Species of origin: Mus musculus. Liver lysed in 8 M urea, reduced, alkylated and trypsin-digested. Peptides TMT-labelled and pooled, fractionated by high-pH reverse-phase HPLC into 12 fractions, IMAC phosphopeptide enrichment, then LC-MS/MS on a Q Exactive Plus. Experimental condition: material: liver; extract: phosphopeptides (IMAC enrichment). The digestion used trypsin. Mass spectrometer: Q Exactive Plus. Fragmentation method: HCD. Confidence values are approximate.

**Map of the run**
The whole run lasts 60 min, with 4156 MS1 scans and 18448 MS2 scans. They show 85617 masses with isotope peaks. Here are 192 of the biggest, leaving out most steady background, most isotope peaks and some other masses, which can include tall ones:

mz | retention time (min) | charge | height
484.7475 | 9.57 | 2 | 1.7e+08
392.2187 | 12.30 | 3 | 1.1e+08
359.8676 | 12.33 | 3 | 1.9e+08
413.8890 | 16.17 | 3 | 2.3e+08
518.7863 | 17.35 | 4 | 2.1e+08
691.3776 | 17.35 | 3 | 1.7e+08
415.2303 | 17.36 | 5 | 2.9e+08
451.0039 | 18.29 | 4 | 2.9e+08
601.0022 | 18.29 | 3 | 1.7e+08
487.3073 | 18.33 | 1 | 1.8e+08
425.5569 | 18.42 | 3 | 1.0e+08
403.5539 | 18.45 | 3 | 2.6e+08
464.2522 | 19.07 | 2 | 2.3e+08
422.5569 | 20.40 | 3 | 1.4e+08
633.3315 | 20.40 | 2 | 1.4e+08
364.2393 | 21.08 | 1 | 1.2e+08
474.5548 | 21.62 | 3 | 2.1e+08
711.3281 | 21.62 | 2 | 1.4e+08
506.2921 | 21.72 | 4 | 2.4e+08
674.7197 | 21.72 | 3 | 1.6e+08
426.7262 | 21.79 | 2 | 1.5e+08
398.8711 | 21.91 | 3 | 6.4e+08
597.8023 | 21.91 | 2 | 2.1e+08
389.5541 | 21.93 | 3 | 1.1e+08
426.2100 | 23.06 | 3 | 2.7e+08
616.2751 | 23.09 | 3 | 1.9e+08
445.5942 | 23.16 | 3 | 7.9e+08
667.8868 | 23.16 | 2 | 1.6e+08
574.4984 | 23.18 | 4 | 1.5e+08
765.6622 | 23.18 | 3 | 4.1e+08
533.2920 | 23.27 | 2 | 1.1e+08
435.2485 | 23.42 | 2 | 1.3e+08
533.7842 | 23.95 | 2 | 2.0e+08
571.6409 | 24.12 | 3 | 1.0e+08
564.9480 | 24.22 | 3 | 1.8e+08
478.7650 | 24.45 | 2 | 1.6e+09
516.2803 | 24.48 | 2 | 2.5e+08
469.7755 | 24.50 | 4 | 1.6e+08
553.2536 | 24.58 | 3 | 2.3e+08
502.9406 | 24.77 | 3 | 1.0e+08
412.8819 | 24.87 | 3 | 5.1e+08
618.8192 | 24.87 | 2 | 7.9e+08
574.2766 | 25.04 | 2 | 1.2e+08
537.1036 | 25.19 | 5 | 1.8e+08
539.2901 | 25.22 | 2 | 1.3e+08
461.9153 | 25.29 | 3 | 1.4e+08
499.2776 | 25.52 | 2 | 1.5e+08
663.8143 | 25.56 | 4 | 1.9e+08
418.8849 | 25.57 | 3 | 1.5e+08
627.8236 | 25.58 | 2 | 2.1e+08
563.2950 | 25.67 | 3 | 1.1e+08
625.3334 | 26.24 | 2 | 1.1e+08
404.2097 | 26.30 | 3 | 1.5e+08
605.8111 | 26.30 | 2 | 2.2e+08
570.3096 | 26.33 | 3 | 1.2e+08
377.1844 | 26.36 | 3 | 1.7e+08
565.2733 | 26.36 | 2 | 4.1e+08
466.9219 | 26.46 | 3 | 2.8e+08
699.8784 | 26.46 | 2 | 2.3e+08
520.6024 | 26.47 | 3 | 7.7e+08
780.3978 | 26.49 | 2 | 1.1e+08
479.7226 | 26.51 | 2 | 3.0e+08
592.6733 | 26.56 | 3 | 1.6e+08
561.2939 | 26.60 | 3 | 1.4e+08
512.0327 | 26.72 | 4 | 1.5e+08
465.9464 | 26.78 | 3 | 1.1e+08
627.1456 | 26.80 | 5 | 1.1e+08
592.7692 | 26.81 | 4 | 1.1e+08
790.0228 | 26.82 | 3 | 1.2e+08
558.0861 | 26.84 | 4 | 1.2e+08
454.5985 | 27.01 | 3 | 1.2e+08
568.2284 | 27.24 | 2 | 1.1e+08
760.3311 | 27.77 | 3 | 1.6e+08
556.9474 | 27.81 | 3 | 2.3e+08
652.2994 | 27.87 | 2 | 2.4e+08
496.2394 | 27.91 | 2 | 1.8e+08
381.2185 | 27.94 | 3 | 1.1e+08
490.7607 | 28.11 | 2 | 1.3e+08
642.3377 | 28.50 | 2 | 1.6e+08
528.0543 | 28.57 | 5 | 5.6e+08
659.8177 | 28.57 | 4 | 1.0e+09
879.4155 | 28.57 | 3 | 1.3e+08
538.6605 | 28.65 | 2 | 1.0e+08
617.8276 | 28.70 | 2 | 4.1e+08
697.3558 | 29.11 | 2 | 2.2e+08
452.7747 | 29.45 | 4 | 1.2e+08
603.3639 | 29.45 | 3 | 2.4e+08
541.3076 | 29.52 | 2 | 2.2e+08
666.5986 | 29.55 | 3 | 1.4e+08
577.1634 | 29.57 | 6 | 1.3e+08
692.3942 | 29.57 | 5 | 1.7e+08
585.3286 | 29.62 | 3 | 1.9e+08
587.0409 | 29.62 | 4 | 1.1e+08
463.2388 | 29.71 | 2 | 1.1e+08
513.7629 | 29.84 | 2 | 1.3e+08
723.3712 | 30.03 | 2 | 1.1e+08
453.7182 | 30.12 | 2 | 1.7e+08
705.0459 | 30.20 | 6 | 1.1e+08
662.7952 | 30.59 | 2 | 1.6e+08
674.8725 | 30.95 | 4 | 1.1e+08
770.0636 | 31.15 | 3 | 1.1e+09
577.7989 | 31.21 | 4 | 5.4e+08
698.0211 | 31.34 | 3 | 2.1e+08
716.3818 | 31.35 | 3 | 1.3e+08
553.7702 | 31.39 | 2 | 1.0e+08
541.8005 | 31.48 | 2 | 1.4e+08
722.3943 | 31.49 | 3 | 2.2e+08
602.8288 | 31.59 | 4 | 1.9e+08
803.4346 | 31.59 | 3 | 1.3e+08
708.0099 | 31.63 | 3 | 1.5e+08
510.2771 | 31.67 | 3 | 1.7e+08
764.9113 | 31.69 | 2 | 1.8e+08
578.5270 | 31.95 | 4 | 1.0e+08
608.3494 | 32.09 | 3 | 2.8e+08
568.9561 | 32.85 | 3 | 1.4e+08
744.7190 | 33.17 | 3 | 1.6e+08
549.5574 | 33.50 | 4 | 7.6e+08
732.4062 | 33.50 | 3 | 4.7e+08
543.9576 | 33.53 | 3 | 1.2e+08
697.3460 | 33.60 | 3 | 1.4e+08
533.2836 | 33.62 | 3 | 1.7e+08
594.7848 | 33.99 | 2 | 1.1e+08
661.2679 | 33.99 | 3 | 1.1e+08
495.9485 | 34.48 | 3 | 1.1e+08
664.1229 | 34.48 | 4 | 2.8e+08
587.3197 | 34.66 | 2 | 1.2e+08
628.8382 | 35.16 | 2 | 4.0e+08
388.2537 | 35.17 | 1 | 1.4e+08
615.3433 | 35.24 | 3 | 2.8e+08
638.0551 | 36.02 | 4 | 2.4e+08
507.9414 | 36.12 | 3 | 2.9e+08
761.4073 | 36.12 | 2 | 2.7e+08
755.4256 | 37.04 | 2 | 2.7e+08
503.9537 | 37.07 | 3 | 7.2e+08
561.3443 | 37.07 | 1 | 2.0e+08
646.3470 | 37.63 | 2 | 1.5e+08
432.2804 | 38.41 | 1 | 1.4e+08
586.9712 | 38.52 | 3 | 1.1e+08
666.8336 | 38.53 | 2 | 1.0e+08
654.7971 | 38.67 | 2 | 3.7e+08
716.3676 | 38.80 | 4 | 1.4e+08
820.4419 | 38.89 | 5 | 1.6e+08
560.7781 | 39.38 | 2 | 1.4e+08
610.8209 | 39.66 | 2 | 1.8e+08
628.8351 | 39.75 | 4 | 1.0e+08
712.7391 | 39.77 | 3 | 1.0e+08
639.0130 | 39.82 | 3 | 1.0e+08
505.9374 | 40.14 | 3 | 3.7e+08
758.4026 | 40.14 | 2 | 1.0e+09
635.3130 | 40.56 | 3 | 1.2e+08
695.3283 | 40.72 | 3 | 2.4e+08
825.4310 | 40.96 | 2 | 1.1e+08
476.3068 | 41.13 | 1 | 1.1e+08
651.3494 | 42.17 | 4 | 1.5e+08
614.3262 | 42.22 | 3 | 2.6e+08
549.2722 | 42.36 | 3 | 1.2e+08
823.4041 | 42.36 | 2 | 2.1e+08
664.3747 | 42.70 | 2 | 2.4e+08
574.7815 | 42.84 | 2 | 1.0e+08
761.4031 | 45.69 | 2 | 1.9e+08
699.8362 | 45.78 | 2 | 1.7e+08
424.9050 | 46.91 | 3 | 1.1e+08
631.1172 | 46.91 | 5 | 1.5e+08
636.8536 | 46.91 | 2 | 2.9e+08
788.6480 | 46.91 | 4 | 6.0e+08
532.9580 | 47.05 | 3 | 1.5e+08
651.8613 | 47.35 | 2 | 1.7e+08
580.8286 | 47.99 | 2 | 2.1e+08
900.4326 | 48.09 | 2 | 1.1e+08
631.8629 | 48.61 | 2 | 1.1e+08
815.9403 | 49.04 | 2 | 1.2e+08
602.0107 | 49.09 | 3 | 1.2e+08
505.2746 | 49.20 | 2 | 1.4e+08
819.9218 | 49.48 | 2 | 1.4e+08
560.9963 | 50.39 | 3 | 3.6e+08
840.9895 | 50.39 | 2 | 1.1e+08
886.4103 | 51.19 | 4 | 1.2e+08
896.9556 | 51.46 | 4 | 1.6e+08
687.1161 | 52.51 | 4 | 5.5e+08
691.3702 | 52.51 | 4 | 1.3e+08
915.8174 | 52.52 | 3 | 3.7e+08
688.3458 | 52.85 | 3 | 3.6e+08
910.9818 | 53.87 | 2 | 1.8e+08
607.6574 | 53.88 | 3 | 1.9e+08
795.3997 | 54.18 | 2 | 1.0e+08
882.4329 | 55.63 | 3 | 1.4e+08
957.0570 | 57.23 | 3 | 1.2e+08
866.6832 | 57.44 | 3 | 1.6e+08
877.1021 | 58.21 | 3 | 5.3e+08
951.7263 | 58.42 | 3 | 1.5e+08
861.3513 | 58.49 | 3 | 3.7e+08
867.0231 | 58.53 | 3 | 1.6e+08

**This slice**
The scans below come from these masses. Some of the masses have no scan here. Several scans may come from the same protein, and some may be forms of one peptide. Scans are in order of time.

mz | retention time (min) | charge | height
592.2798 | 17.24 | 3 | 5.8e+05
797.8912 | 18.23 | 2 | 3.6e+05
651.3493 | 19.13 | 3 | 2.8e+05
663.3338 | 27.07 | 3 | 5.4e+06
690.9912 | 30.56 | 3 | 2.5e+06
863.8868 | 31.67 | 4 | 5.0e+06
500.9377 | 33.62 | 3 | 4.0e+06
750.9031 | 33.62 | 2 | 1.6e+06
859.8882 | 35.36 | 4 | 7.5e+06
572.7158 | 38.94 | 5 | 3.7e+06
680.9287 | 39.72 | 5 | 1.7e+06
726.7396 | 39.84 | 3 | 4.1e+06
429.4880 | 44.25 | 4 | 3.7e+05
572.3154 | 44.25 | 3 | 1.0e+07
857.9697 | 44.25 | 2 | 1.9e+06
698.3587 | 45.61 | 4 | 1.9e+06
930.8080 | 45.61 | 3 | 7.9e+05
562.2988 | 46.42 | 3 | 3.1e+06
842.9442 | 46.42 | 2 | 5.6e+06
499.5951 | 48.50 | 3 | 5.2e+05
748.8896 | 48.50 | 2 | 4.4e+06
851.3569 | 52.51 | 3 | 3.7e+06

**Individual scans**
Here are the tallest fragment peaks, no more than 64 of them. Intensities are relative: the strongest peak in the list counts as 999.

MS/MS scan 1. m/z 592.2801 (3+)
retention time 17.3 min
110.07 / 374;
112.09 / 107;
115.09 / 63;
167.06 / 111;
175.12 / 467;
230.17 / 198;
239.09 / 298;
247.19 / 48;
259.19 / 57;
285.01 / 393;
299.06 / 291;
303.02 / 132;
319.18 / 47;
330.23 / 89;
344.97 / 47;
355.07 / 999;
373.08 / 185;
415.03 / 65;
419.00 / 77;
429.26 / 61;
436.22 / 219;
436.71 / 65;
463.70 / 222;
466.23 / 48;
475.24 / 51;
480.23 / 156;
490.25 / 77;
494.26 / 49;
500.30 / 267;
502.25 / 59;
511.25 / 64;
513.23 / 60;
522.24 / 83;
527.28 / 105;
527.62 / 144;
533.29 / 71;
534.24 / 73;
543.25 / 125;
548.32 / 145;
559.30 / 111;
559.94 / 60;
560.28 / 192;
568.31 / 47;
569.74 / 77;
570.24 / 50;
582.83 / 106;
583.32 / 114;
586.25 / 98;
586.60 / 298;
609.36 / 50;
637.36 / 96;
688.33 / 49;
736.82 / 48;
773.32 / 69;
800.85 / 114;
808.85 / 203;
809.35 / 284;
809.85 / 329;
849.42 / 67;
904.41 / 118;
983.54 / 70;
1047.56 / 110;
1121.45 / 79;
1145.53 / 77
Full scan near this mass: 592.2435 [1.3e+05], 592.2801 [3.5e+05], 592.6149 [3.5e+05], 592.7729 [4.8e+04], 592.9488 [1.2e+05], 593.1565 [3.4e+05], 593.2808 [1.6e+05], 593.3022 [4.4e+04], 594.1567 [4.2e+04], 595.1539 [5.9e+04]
Matched peaks: 175.12 y1+ +R, 559.30 y4+ +QQQ, 688.33 y5+ +E, 904.41 y7+ +SE, 569.74 y9++ +PD[+21.9819], 429.26 b3+ +[+229.1629]-GAA, 500.30 b4+ +A, 637.36 b5+ +H, 319.18 b5++, 436.22 b7++ +PD[+21.9819], 736.82 b12++, 800.85 b13++ +Q, 1121.45 y9-NH3+, 259.19 a1+, 330.23 a2+, 586.60 parent-NH3+++, 110.07 imm H, 112.09 imm R-NH3, 230.17 whole tag
Candidate peptides:
1. [+229.1629]-GAAAHPDSEEQQQR with a sodium ion in place of a proton (+21.982 Da) (unlocalised) (confidence 0.90)

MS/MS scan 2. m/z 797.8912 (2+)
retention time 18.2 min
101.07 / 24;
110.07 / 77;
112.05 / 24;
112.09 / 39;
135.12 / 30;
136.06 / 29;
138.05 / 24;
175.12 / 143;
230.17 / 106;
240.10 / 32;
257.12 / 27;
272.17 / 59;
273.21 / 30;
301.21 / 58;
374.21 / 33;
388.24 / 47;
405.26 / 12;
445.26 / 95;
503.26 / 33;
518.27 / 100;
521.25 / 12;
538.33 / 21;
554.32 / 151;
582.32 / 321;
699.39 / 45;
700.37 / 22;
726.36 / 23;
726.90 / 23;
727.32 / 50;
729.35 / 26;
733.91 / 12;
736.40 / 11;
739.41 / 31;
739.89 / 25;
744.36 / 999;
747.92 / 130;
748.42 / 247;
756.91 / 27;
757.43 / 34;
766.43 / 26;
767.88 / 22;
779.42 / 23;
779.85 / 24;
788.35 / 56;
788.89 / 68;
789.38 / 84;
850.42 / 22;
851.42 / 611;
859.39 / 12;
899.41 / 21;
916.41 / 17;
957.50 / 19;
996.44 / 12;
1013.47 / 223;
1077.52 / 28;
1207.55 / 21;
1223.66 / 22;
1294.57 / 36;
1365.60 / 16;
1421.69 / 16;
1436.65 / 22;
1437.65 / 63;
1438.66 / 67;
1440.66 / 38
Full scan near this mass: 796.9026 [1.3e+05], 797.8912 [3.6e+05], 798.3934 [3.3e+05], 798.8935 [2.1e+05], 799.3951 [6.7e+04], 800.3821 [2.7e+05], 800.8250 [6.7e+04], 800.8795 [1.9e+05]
Matched peaks: 175.12 y1+ +R, 518.27 y4+ +SQQ, 744.36 y6+ +PE, 859.39 y7+ +D, 916.41 y8+ +G, 1013.47 y9+ +P, 1207.55 y11+ +GH, 1294.57 y12+ +S, 301.21 b1+ +[+229.1629]-A, 388.24 b2+ +S, 445.26 b3+ +G, 582.32 b4+ +H, 736.40 b6+ +PG, 851.42 b7+ +D, 1077.52 b9+ +PE, 726.36 y6-H2O+, 996.44 y9-NH3+, 273.21 a1+, 554.32 a4+, 788.89 parent-H2O++, 789.38 parent-NH3++, 257.12 internal-QQ, 101.07 imm Q, 110.07 imm H, 112.09 imm R-NH3, 230.17 whole tag
Candidate peptides:
1. [+229.1629]-ASGHPGDPESQQR (confidence 0.99)

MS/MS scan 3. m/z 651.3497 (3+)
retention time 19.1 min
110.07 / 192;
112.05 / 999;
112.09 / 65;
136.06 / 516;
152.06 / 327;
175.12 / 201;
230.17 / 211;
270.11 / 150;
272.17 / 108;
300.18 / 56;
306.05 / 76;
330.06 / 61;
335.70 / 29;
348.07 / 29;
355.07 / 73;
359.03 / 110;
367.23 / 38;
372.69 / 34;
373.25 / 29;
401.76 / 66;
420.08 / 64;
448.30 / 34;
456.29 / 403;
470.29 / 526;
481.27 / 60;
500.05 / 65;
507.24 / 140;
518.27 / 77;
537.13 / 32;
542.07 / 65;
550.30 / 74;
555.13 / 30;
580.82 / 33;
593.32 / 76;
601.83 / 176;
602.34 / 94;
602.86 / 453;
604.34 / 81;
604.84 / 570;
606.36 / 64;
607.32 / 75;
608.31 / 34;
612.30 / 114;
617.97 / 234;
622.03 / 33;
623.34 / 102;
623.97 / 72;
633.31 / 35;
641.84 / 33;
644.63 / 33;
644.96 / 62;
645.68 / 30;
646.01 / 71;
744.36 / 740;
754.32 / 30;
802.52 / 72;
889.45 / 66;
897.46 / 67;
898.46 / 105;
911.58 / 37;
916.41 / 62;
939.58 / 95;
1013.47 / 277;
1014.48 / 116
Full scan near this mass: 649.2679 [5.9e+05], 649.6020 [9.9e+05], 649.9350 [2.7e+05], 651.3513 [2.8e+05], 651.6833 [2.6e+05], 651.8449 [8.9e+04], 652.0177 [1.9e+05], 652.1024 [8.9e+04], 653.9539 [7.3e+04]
Compared with scan 2, this peptide measures about 357.26 Da heavier. Recurring here: scan 2's y1+, y4+, y6+, y8+ and y9+. Shifted by that mass: that scan's b3+ to 802.52 (b4+ here), b4+ to 939.58 (b5+ here).
Matched peaks: 175.12 y1+ +R, 518.27 y4+ +SQQ, 744.36 y6+ +PE, 372.69 y6++, 916.41 y8+ +GD, 1013.47 y9+ +P, 507.24 y9++, 373.25 b3++ +[+229.1629]-K[+229.1629]AS, 802.52 b4+ +G, 401.76 b4++, 939.58 b5+ +H, 470.29 b5++, 604.84 b8++ +PGD, 911.58 a5+, 270.11 internal-PGD, 110.07 imm H, 112.09 imm R-NH3, 230.17 whole tag
Candidate peptides:
1. [+229.1629]-K[+229.1629]ASGHPGDPESQQR (confidence 0.99)

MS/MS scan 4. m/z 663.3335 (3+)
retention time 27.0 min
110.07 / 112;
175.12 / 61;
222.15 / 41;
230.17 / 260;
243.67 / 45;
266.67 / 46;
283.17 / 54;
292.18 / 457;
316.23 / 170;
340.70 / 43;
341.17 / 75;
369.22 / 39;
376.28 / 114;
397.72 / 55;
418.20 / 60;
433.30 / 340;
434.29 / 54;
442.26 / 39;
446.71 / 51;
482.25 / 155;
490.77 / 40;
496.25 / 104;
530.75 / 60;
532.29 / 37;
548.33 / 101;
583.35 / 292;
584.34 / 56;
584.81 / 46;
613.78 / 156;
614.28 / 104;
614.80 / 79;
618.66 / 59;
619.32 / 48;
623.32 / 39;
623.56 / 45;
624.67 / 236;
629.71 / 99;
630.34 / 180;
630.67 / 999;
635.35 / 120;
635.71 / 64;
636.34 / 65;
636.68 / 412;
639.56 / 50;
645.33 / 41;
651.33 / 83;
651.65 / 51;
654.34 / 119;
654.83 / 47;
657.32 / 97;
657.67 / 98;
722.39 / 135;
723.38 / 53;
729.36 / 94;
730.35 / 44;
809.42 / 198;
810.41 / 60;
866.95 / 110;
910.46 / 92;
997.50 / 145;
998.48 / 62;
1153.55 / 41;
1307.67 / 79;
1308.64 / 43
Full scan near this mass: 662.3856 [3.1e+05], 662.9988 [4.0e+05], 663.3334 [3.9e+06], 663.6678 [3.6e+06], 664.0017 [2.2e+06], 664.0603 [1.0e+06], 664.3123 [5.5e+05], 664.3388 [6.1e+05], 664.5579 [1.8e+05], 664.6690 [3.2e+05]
Matched peaks: 376.28 y1+ +K[+229.1629], 433.30 y2+ +G, 548.33 y3+ +D, 635.35 y4+ +S, 722.39 y5+ +S, 809.42 y6+ +S, 910.46 y7+ +T, 997.50 y8+ +S, 1307.67 y12+, 654.34 y12++, 222.15 b2++ +[+229.1629]-GR, 341.17 b4++ +AS[+79.9663], 418.20 b6++ +PG, 446.71 b7++ +G, 496.25 b8++ +V, 645.33 y12-H2O++, 583.35 b4-H3PO4+, 292.18 b4-H3PO4++, 340.70 b5-H3PO4++, 369.22 b6-H3PO4++, 397.72 b7-H3PO4++, 490.77 b9-H3PO4++, 530.75 b9-H2O++, 584.81 b11-H3PO4++, 729.36 b14-H3PO4++, 630.67 parent-H3PO4+++, 657.32 parent-H2O+++, 657.67 parent-NH3+++, 230.17 whole tag
Candidate peptides:
1. [+229.1629]-GRAS[+79.9663]PGGVSTSSSDGK[+229.1629] (confidence 0.99)

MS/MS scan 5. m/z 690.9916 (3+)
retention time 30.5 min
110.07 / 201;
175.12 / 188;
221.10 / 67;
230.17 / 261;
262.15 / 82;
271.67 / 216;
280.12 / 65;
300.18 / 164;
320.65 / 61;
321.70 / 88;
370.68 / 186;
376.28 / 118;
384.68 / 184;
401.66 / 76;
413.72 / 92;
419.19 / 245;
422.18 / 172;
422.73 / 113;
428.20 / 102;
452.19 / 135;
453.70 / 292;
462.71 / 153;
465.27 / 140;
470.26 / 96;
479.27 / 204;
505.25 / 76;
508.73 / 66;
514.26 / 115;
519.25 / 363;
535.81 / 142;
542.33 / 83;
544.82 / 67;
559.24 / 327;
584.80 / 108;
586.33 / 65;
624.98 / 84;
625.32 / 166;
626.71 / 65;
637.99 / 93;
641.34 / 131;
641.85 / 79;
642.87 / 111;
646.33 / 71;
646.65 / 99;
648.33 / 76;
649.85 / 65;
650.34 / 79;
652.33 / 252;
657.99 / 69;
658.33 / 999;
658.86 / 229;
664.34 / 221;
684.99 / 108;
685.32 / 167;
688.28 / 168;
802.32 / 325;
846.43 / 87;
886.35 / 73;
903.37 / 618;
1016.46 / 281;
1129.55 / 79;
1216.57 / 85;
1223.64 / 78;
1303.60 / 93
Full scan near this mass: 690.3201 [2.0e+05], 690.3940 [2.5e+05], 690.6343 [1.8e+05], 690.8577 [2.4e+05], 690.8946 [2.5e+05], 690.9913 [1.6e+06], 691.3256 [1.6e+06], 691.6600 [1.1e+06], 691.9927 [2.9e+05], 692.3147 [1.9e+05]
Matched peaks: 175.12 y1+ +R, 262.15 y2+ +S, 422.18 y3+ +C[+57.0215], 559.24 y4+ +H, 280.12 y4++, 688.28 y5+ +E, 802.32 y6+ +N, 401.66 y6++, 903.37 y7+ +T, 452.19 y7++, 1016.46 y8+ +L, 508.73 y8++, 1129.55 y9+ +L, 1216.57 y10+ +S, 1303.60 y11+ +S, 320.65 b3++ +[+229.1629]-RSS[+79.9663], 384.68 b5++ +GA, 428.20 b6++ +S, 584.80 b9++ +SLL, 886.35 y7-NH3+, 542.33 b3-H3PO4+, 271.67 b3-H3PO4++, 300.18 b4-H3PO4++, 419.19 b6-H2O++, 422.73 b7-H3PO4++, 462.71 b7-H2O++, 479.27 b8-H3PO4++, 519.25 b8-H2O++, 535.81 b9-H3PO4++, 586.33 b10-H3PO4++, 658.33 parent-H3PO4+++, 684.99 parent-H2O+++, 685.32 parent-NH3+++, 110.07 imm H, 230.17 whole tag
Candidate peptides:
1. [+229.1629]-RSS[+79.9663]GASSLLTNEHC[+57.0215]SR (confidence 0.65)
2. [+229.1629]-RS[+79.9663]SGASSLLTNEHC[+57.0215]SR (confidence 0.35)

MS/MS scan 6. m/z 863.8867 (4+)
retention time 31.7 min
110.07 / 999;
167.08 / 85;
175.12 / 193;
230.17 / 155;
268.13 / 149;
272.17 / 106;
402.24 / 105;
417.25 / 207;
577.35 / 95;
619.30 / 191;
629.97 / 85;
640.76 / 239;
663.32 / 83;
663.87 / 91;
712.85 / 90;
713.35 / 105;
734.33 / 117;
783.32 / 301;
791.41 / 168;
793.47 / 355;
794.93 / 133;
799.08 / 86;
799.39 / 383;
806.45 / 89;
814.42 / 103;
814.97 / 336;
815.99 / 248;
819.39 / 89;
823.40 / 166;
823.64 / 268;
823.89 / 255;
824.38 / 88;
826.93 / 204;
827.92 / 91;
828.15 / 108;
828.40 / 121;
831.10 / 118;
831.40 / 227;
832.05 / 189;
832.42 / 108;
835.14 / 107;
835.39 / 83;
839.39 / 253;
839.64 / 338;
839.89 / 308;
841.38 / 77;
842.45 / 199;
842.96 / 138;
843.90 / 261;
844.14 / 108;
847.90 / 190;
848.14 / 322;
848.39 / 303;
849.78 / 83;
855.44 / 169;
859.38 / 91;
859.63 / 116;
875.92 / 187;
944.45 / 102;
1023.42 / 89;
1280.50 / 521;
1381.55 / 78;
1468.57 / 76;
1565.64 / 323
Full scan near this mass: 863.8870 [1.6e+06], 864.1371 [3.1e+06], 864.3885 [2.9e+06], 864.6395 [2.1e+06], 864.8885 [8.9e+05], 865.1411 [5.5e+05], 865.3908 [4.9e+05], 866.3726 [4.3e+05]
Matched peaks: 175.12 y1+ +R, 417.25 y3+ +LE, 619.30 y5+ +SD, 734.33 y6+ +D, 1023.42 y9+ +SSD, 1280.50 y11+ +PC[+57.0215], 640.76 y11++, 1381.55 y12+ +T, 1468.57 y13+ +S, 1565.64 y14+ +P, 783.32 y14++, 875.92 b12++, 944.45 b13++ +H, 629.97 b13+++, 402.24 b3-H3PO4++, 791.41 b11-H3PO4++, 831.40 b11-H2O++, 826.93 b12-H3PO4++, 839.39 parent-H3PO4++++, 859.38 parent-H2O++++, 859.63 parent-NH3++++, 110.07 imm H, 230.17 whole tag, 839.64 parent-H3PO4++++ isotope, 839.89 parent-H3PO4++++ 2nd isotope
Candidate peptides:
1. [+229.1629]-M[+15.9949]K[+229.1629]S[+79.9663]SSSVTTSEAHPSTPC[+57.0215]SSDDSDLER (confidence 0.55)
2. [+229.1629]-M[+15.9949]K[+229.1629]SSS[+79.9663]SVTTSEAHPSTPC[+57.0215]SSDDSDLER (confidence 0.10)
3. [+229.1629]-M[+15.9949]K[+229.1629]SSSS[+79.9663]VTTSEAHPSTPC[+57.0215]SSDDSDLER (confidence 0.05)
4. [+229.1629]-M[+15.9949]K[+229.1629]SS[+79.9663]SSVTTSEAHPSTPC[+57.0215]SSDDSDLER (confidence 0.05)

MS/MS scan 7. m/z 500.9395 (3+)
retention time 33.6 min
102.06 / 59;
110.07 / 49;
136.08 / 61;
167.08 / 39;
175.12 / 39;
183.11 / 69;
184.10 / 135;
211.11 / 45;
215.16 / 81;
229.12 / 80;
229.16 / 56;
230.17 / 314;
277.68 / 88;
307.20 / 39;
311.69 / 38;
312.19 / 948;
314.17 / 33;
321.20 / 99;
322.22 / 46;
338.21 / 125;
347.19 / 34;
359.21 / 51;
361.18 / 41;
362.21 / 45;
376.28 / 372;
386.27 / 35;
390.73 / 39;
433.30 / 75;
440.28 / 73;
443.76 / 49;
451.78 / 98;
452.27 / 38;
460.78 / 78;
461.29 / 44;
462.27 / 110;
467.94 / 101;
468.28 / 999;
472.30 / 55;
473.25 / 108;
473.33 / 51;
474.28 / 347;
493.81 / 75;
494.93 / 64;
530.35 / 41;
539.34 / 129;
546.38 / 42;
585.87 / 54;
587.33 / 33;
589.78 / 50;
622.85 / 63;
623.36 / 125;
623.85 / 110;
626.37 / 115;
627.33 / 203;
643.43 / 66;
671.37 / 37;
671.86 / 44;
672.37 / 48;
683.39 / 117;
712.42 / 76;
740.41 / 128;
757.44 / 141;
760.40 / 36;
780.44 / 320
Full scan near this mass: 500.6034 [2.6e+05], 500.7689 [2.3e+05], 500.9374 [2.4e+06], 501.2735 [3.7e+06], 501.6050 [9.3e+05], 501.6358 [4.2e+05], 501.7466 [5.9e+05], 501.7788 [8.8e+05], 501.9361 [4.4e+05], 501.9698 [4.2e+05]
Matched peaks: 376.28 y1+ +K[+229.1629], 539.34 y2+ +Y, 626.37 y3+ +S, 683.39 y4+ +G, 780.44 y5+ +P, 390.73 y5++, 386.27 b1+ +[+229.1629]-R, 229.16 b2++ +A, 277.68 b3++ +P, 361.18 b4++ +S[+79.9663], 440.28 b2-NH3+, 312.19 b4-H3PO4++, 468.28 parent-H3PO4+++, 494.93 parent-H2O+++, 136.08 imm Y, 230.17 whole tag
Candidate peptides:
1. [+229.1629]-RAPS[+79.9663]PGSYK[+229.1629] (confidence 0.99)

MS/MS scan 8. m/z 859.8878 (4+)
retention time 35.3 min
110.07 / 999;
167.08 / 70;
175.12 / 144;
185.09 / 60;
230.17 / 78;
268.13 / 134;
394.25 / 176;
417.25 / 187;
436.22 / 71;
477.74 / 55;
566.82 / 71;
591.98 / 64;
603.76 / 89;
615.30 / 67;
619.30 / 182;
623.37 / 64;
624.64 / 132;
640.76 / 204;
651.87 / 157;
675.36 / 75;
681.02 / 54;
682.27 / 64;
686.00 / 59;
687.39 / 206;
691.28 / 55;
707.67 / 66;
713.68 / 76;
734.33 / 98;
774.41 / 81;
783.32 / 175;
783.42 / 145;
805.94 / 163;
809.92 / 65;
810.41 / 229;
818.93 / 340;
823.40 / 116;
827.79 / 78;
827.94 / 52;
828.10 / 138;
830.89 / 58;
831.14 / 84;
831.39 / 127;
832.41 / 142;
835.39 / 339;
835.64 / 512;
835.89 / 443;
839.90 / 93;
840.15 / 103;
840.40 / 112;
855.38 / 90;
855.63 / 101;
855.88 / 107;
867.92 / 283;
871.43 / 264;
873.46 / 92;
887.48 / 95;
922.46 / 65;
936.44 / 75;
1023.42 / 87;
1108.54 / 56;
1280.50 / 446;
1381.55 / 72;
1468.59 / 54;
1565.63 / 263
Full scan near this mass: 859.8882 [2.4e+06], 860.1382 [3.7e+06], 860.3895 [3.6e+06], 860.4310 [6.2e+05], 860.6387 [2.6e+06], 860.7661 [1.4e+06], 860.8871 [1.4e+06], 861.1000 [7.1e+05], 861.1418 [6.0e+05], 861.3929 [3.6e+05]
Matched peaks: 175.12 y1+ +R, 417.25 y3+ +LE, 619.30 y5+ +SD, 734.33 y6+ +D, 1023.42 y9+ +SSD, 1280.50 y11+ +PC[+57.0215], 640.76 y11++, 1381.55 y12+ +T, 691.28 y12++, 1468.59 y13+ +S, 1565.63 y14+ +P, 783.32 y14++, 832.41 b11++, 867.92 b12++ +A, 936.44 b13++ +H, 624.64 b13+++, 686.00 b15+++ +PS, 682.27 y12-H2O++, 394.25 b3-H3PO4++, 823.40 b11-H2O++, 818.93 b12-H3PO4++, 835.39 parent-H3PO4++++, 855.38 parent-H2O++++, 855.63 parent-NH3++++, 167.08 internal-PS-H2O, 185.09 internal-PS, 110.07 imm H, 230.17 whole tag, 835.64 parent-H3PO4++++ isotope, 835.89 parent-H3PO4++++ 2nd isotope, 855.88 parent-NH3++++ isotope
Candidate peptides:
1. [+229.1629]-MK[+229.1629]S[+79.9663]SSSVTTSEAHPSTPC[+57.0215]SSDDSDLER (confidence 0.60)
2. [+229.1629]-MK[+229.1629]SS[+79.9663]SSVTTSEAHPSTPC[+57.0215]SSDDSDLER (confidence 0.10)
3. [+229.1629]-MK[+229.1629]SSS[+79.9663]SVTTSEAHPSTPC[+57.0215]SSDDSDLER (confidence 0.05)
4. [+229.1629]-MK[+229.1629]SSSS[+79.9663]VTTSEAHPSTPC[+57.0215]SSDDSDLER (confidence 0.05)

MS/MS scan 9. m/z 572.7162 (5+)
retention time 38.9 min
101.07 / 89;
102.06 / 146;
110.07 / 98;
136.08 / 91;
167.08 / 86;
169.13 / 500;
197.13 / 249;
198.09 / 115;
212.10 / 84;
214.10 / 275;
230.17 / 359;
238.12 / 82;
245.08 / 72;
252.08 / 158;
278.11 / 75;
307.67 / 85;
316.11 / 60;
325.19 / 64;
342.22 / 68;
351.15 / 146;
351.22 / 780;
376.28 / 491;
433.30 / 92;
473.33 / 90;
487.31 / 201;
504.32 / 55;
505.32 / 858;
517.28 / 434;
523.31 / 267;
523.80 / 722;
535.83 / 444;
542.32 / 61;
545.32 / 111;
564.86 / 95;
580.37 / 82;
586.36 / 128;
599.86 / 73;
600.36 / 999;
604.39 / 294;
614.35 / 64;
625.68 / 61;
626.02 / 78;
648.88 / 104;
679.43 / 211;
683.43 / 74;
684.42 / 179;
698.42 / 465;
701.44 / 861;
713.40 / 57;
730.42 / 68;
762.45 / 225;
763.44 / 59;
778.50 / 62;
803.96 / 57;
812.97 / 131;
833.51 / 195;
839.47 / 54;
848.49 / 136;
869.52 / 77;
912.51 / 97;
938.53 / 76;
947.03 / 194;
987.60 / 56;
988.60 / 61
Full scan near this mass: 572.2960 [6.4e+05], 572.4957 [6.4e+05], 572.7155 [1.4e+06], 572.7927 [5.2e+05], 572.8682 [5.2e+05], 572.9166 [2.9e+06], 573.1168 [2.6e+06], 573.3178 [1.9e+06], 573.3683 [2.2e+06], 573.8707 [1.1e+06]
Matched peaks: 376.28 y1+ +K[+229.1629], 505.32 y2+ +E, 604.39 y3+ +V, 701.44 y4+ +P, 351.22 y4++, 869.52 y6+ +PA, 517.28 b3+ +[+229.1629]-ASE, 713.40 b5+ +PV, 535.83 b6++ +K[+229.1629], 600.36 b7++ +E, 648.88 b8++ +P, 698.42 b9++ +V, 762.45 b10++ +Q, 812.97 b11++ +T, 848.49 b12++ +A, 912.51 b13++ +Q, 487.31 y2-H2O+, 683.43 y4-H2O+, 342.22 y4-H2O++, 803.96 b11-H2O++, 839.47 b12-H2O++, 947.03 b14-H3PO4++, 169.13 internal-PV-CO, 197.13 internal-PV, 325.19 internal-PVQ, 101.07 imm Q, 102.06 imm E, 230.17 whole tag
Candidate peptides:
1. [+229.1629]-ASEPVK[+229.1629]EPVQTAQS[+79.9663]PAPVEK[+229.1629] (confidence 0.98)

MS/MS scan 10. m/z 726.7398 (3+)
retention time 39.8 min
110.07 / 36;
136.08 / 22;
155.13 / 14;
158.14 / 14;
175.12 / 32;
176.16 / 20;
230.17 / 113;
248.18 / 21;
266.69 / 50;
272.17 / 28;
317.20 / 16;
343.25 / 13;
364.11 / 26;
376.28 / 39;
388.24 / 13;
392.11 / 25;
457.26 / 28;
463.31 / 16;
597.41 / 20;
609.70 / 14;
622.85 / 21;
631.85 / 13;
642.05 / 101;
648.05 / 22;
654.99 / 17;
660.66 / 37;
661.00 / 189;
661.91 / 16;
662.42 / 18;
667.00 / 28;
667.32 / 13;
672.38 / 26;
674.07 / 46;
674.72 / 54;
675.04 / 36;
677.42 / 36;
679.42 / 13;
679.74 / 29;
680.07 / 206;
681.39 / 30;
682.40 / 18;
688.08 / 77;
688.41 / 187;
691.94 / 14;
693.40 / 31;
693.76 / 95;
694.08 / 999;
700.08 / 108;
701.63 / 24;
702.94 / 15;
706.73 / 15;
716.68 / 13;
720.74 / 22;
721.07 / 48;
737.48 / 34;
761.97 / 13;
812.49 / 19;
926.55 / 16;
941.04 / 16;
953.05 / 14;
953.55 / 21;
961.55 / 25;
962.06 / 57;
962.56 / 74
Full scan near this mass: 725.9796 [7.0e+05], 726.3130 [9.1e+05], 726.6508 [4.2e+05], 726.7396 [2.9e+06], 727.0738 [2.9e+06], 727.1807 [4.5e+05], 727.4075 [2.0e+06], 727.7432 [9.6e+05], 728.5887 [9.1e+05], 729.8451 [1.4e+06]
Matched peaks: 175.12 y1+ +R, 272.17 y2+ +P, 737.48 y6+, 597.41 y8++ +K[+229.1629]V, 761.97 y11++ +AEE, 812.49 y12++ +T, 317.20 b1+ +[+229.1629]-S, 388.24 b2+ +A, 457.26 b3-H3PO4+, 622.85 b8-H3PO4++, 672.38 b9-H3PO4++, 694.08 parent-H3PO4+++, 720.74 parent-H2O+++, 721.07 parent-NH3+++, 230.17 whole tag
Candidate peptides:
1. [+229.1629]-SAS[+79.9663]TAEEK[+229.1629]VPVIRPR (confidence 0.95)

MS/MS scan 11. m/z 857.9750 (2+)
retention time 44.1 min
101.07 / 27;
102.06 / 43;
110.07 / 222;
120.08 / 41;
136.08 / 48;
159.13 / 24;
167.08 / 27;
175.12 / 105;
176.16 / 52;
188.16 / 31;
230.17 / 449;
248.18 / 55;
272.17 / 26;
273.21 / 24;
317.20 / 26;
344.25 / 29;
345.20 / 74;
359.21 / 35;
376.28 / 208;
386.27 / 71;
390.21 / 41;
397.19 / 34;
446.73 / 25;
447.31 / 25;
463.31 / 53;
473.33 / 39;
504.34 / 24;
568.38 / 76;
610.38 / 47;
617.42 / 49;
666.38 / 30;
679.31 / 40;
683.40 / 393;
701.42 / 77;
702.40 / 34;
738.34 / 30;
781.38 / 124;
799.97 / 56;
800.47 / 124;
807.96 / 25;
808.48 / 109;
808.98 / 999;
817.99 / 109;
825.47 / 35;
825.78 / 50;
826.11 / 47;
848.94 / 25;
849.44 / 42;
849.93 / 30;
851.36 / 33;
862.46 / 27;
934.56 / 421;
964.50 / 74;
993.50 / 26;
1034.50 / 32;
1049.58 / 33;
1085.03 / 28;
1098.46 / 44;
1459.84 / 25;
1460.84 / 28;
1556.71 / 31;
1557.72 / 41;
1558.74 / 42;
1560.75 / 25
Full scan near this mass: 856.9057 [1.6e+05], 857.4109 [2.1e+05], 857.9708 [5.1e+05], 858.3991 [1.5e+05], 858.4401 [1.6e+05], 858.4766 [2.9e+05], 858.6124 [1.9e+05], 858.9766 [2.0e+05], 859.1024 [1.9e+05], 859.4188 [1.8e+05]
Matched peaks: 376.28 y1+ +K[+229.1629], 463.31 y2+ +S, 610.38 y3+ +F, 934.56 y6+ +PQV, 1049.58 y7+ +D, 386.27 b1+ +[+229.1629]-R, 781.38 b4+ +IS[+79.9663]D, 568.38 b3-H3PO4+, 683.40 b4-H3PO4+, 808.98 parent-H3PO4++, 101.07 imm Q, 120.08 imm F, 230.17 whole tag
Candidate peptides:
1. [+229.1629]-RIS[+79.9663]DPQVFSK[+229.1629] (confidence 0.90)

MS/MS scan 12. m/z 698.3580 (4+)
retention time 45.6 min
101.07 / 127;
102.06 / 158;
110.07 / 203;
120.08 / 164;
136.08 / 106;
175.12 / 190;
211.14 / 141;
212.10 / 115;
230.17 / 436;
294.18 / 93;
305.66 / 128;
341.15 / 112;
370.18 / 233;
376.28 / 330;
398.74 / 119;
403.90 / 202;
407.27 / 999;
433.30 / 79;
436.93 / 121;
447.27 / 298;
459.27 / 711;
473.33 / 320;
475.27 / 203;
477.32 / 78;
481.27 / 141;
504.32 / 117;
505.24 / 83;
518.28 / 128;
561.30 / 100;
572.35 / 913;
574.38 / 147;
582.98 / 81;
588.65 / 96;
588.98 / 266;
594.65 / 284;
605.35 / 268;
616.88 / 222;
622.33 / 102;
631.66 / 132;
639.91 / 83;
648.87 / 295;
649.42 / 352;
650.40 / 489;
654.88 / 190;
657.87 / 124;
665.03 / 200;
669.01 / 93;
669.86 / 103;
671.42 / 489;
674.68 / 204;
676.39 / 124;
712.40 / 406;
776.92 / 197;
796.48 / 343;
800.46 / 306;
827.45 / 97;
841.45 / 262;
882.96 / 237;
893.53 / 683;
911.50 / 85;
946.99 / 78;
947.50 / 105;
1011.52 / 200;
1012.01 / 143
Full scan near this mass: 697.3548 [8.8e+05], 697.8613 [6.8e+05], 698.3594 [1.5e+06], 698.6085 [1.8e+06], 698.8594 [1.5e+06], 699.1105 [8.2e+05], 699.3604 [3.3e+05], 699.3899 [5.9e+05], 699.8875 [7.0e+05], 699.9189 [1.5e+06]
Matched peaks: 175.12 y1+ +R, 459.27 y4+ +GNL, 572.35 y5+ +L, 671.42 y6+ +V, 800.46 y7+ +E, 481.27 b2+ +[+229.1629]-NH, 305.66 b3++ +E, 370.18 b4++ +E, 605.35 b6++ +LK[+229.1629], 403.90 b6+++, 654.88 b7++ +V, 436.93 b7+++, 712.40 b8++ +D, 475.27 b8+++, 776.92 b9++ +E, 518.28 b9+++, 841.45 b10++ +E, 561.30 b10+++, 911.50 y8-NH3+, 882.96 b11-H3PO4++, 946.99 b12-H3PO4++, 101.07 imm Q, 102.06 imm E, 110.07 imm H, 230.17 whole tag, 947.50 b12-H3PO4++ isotope
Candidate peptides:
1. [+229.1629]-NHEELK[+229.1629]VDEET[+79.9663]QEVLGNLR (confidence 0.99)

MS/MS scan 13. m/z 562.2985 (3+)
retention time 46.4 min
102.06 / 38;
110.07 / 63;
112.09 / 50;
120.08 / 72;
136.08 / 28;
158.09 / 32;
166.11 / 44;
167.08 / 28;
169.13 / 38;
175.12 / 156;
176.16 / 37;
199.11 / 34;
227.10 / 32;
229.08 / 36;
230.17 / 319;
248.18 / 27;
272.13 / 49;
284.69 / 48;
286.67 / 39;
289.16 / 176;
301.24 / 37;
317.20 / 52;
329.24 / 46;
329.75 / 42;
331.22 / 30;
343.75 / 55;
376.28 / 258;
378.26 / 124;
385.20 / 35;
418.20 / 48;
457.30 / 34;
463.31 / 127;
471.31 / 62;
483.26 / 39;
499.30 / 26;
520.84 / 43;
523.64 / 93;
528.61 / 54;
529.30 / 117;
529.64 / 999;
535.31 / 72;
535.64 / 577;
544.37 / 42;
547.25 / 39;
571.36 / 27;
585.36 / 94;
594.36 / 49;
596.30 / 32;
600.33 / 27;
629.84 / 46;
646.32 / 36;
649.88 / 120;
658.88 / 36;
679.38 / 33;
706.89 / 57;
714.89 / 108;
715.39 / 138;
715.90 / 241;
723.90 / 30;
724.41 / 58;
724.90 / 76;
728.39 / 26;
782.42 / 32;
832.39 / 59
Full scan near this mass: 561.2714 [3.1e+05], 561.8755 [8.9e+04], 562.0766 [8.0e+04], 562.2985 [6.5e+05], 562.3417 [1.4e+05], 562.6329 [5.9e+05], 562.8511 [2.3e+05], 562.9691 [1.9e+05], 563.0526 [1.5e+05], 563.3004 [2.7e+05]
Matched peaks: 175.12 y1+ +R, 289.16 y2+ +N, 418.20 y3+ +E, 547.25 y4+ +E, 646.32 y5+ +V, 832.39 y6+ +W, 329.24 b1+ +[+229.1629]-V, 343.75 b2++ +K[+229.1629], 158.09 y1-NH3+, 272.13 y2-NH3+, 629.84 y8-H3PO4++, 378.26 b3-H3PO4++, 471.31 b4-H3PO4++, 520.84 b5-H3PO4++, 585.36 b6-H3PO4++, 649.88 b7-H3PO4++, 301.24 a1+, 529.64 parent-H3PO4+++, 102.06 imm E, 112.09 imm R-NH3, 230.17 whole tag
Candidate peptides:
1. [+229.1629]-VK[+229.1629]S[+79.9663]WVEENR (confidence 0.99)

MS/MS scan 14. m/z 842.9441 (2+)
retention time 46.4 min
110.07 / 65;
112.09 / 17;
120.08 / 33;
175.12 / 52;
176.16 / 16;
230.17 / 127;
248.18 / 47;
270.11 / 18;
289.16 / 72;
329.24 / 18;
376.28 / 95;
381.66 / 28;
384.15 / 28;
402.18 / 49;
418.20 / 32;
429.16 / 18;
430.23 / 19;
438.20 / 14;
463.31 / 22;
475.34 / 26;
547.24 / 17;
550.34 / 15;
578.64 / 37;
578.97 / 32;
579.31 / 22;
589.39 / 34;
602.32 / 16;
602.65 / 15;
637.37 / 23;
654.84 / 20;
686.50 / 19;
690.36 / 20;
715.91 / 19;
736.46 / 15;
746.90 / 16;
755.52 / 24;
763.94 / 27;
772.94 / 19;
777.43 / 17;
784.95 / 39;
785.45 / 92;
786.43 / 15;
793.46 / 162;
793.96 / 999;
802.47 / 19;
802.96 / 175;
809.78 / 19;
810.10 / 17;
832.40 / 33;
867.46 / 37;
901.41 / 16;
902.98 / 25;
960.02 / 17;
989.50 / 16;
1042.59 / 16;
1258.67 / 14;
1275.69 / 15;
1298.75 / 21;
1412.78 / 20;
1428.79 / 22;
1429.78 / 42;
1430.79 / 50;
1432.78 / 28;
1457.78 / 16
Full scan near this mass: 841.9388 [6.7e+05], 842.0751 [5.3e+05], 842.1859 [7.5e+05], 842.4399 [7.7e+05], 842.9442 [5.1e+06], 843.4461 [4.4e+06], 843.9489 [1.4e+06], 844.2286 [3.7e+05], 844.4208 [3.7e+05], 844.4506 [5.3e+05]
The same neutral mass as scan 13, in a different charge state and at about the same time. Shared peaks include scan 13's b1+, y1+, y2+, y3+, y4+ and y6+.
Matched peaks: 175.12 y1+ +R, 289.16 y2+ +N, 418.20 y3+ +E, 547.24 y4+ +E, 832.40 y6+ +WV, 329.24 b1+ +[+229.1629]-V, 686.50 b2+ +K[+229.1629], 901.41 y7-H3PO4+, 1258.67 y8-H3PO4+, 755.52 b3-H3PO4+, 1298.75 b7-H3PO4+, 690.36 b7-NH3++, 1412.78 b8-H3PO4+, 793.96 parent-H3PO4++, 112.09 imm R-NH3, 230.17 whole tag
Candidate peptides:
1. [+229.1629]-VK[+229.1629]S[+79.9663]WVEENR (confidence 0.99)

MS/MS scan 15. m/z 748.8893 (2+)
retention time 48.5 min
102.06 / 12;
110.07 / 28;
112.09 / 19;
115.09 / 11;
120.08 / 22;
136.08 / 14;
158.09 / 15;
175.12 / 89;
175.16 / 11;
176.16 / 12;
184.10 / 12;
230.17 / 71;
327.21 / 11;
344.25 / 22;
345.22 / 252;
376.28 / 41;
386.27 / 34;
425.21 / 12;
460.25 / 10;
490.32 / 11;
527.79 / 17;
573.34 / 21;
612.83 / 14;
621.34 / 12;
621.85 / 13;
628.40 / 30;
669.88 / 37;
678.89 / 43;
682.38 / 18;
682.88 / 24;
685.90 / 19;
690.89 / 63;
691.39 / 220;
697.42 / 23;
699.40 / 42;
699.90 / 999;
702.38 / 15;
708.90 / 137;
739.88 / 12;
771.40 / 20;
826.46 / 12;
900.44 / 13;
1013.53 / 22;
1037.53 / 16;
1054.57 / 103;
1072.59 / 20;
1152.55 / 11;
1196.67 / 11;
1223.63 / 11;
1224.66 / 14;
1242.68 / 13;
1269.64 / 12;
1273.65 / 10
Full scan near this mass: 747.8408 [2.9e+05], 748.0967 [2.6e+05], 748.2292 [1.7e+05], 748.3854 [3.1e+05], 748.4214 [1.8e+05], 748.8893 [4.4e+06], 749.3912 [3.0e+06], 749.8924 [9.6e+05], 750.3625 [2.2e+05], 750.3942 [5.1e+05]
Matched peaks: 175.12 y1+ +R, 345.22 y3+ +GL, 460.25 y4+ +D, 573.34 y5+ +L, 702.38 y6+ +E, 386.27 b1+ +[+229.1629]-R, 628.40 b3+ +LE, 1152.55 b7+, 158.09 y1-NH3+, 327.21 y3-H2O+, 771.40 y7-H3PO4+, 900.44 y8-H3PO4+, 1013.53 y9-H3PO4+, 697.42 b4-H3PO4+, 826.46 b5-H3PO4+, 1054.57 b7-H3PO4+, 527.79 b7-H3PO4++, 699.90 parent-H3PO4++, 739.88 parent-H2O++, 102.06 imm E, 112.09 imm R-NH3, 230.17 whole tag
Candidate peptides:
1. [+229.1629]-RLES[+79.9663]ELDGLR (confidence 0.99)

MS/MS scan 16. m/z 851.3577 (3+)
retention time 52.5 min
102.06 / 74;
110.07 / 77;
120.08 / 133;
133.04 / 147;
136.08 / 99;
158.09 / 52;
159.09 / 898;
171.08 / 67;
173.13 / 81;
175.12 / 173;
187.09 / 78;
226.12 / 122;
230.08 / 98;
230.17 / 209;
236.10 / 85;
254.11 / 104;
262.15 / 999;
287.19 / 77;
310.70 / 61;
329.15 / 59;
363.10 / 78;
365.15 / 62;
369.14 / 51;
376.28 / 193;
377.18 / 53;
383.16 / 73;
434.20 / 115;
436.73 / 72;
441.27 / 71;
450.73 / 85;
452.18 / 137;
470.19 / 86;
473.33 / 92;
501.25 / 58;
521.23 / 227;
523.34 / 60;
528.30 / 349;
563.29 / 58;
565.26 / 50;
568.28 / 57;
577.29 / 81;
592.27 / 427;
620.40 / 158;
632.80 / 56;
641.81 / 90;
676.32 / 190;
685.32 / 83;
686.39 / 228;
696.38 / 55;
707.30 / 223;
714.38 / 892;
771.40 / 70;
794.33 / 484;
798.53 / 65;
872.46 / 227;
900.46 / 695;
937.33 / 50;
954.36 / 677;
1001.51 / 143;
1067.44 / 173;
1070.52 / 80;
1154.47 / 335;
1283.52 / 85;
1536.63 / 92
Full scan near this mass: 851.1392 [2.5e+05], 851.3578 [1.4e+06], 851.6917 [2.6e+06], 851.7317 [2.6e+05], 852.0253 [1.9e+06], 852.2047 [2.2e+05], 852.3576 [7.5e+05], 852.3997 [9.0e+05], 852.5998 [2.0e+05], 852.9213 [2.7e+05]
Matched peaks: 175.12 y1+ +R, 262.15 y2+ +S, 377.18 y3+ +D, 434.20 y4+ +G, 521.23 y5+ +S, 592.27 y6+ +A, 707.30 y7+ +D, 794.33 y8+ +S, 954.36 y9+ +C[+57.0215], 1067.44 y10+ +L, 1154.47 y11+ +S, 1283.52 y12+ +E, 287.19 b1+ +[+229.1629]-G, 441.27 b3+ +PG, 528.30 b4+ +S, 714.38 b5+ +W, 900.46 b6+ +W, 1001.51 b7+ +T, 158.09 y1-NH3+, 937.33 y9-NH3+, 1070.52 b8-H3PO4+, 686.39 a5+, 872.46 a6+, 363.10 internal-C[+57.0215]SD, 102.06 imm E, 133.04 imm C(cam), 159.09 imm W, 230.17 whole tag
Candidate peptides:
1. [+229.1629]-GPGSWWTS[+79.9663]TESLC[+57.0215]SDASGDSR (confidence 0.70)
2. [+229.1629]-GPGSWWTST[+79.9663]ESLC[+57.0215]SDASGDSR (confidence 0.25)

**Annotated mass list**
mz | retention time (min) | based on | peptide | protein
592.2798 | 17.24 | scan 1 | [+229.1629]-GAAAHPDSEEQQQR + a sodium ion in place of a proton (+21.982 Da) (site open) | Tln1
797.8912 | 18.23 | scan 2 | [+229.1629]-ASGHPGDPESQQR | Tln1
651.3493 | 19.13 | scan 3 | [+229.1629]-K[+229.1629]ASGHPGDPESQQR | Tln1
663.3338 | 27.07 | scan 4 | [+229.1629]-GRAS[+79.9663]PGGVSTSSSDGK[+229.1629] | Atn1
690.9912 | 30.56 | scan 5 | [+229.1629]-RSS[+79.9663]GASSLLTNEHC[+57.0215]SR (site uncertain) | Pde3b
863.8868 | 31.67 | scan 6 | [+229.1629]-M[+15.9949]K[+229.1629]S[+79.9663]SSSVTTSEAHPSTPC[+57.0215]SSDDSDLER (uncertain) | Vasp, if the peptide is right
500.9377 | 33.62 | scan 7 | [+229.1629]-RAPS[+79.9663]PGSYK[+229.1629] | Atn1
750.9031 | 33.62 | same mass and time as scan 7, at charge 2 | [+229.1629]-RAPS[+79.9663]PGSYK[+229.1629] | Atn1
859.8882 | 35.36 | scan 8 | [+229.1629]-MK[+229.1629]S[+79.9663]SSSVTTSEAHPSTPC[+57.0215]SSDDSDLER (uncertain) | Vasp, if the peptide is right
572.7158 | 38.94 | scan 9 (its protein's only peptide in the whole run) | [+229.1629]-ASEPVK[+229.1629]EPVQTAQS[+79.9663]PAPVEK[+229.1629] | Scaf8 (rests on one peptide)
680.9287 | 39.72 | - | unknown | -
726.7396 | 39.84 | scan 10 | [+229.1629]-SAS[+79.9663]TAEEK[+229.1629]VPVIRPR | Pde3b
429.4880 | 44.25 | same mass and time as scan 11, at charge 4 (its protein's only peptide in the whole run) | [+229.1629]-RIS[+79.9663]DPQVFSK[+229.1629] | Filip1l (rests on one peptide)
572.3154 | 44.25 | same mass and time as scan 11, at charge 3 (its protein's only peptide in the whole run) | [+229.1629]-RIS[+79.9663]DPQVFSK[+229.1629] | Filip1l (rests on one peptide)
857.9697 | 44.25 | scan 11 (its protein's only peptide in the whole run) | [+229.1629]-RIS[+79.9663]DPQVFSK[+229.1629] | Filip1l (rests on one peptide)
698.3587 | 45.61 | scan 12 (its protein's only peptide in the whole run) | [+229.1629]-NHEELK[+229.1629]VDEET[+79.9663]QEVLGNLR | Sdf4 (rests on one peptide)
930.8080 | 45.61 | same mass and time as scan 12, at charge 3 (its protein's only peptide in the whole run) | [+229.1629]-NHEELK[+229.1629]VDEET[+79.9663]QEVLGNLR | Sdf4 (rests on one peptide)
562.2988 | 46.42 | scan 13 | [+229.1629]-VK[+229.1629]S[+79.9663]WVEENR | Haao
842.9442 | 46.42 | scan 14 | [+229.1629]-VK[+229.1629]S[+79.9663]WVEENR | Haao
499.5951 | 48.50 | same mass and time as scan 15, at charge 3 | [+229.1629]-RLES[+79.9663]ELDGLR | Haao
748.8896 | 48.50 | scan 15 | [+229.1629]-RLES[+79.9663]ELDGLR | Haao
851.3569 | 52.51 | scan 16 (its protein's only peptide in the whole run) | [+229.1629]-GPGSWWTS[+79.9663]TESLC[+57.0215]SDASGDSR (site uncertain) | Kank2 (rests on one peptide)

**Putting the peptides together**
- Scans 1, 2 and 3: 3 peptides of Talin-1 (Tln1, P26039). These scans cover residues 876-889 and 1171-1184 of its 2541 residues.
- Scans 4 and 7: 2 peptides of Atrophin-1 (Atn1, O35126). These scans cover residues 31-46 and 627-635 of its 1175 residues.
- Scans 5 and 10: 2 peptides of cGMP-inhibited 3',5'-cyclic phosphodiesterase 3B (Pde3b, Q61409). These scans cover residues 256-270 and 419-434 of its 1100 residues.
- Scans 13, 14 and 15: 2 peptides of 3-hydroxyanthranilate 3,4-dioxygenase (Haao, Q78JT3). These scans cover residues 7-15 and 108-117 of its 286 residues.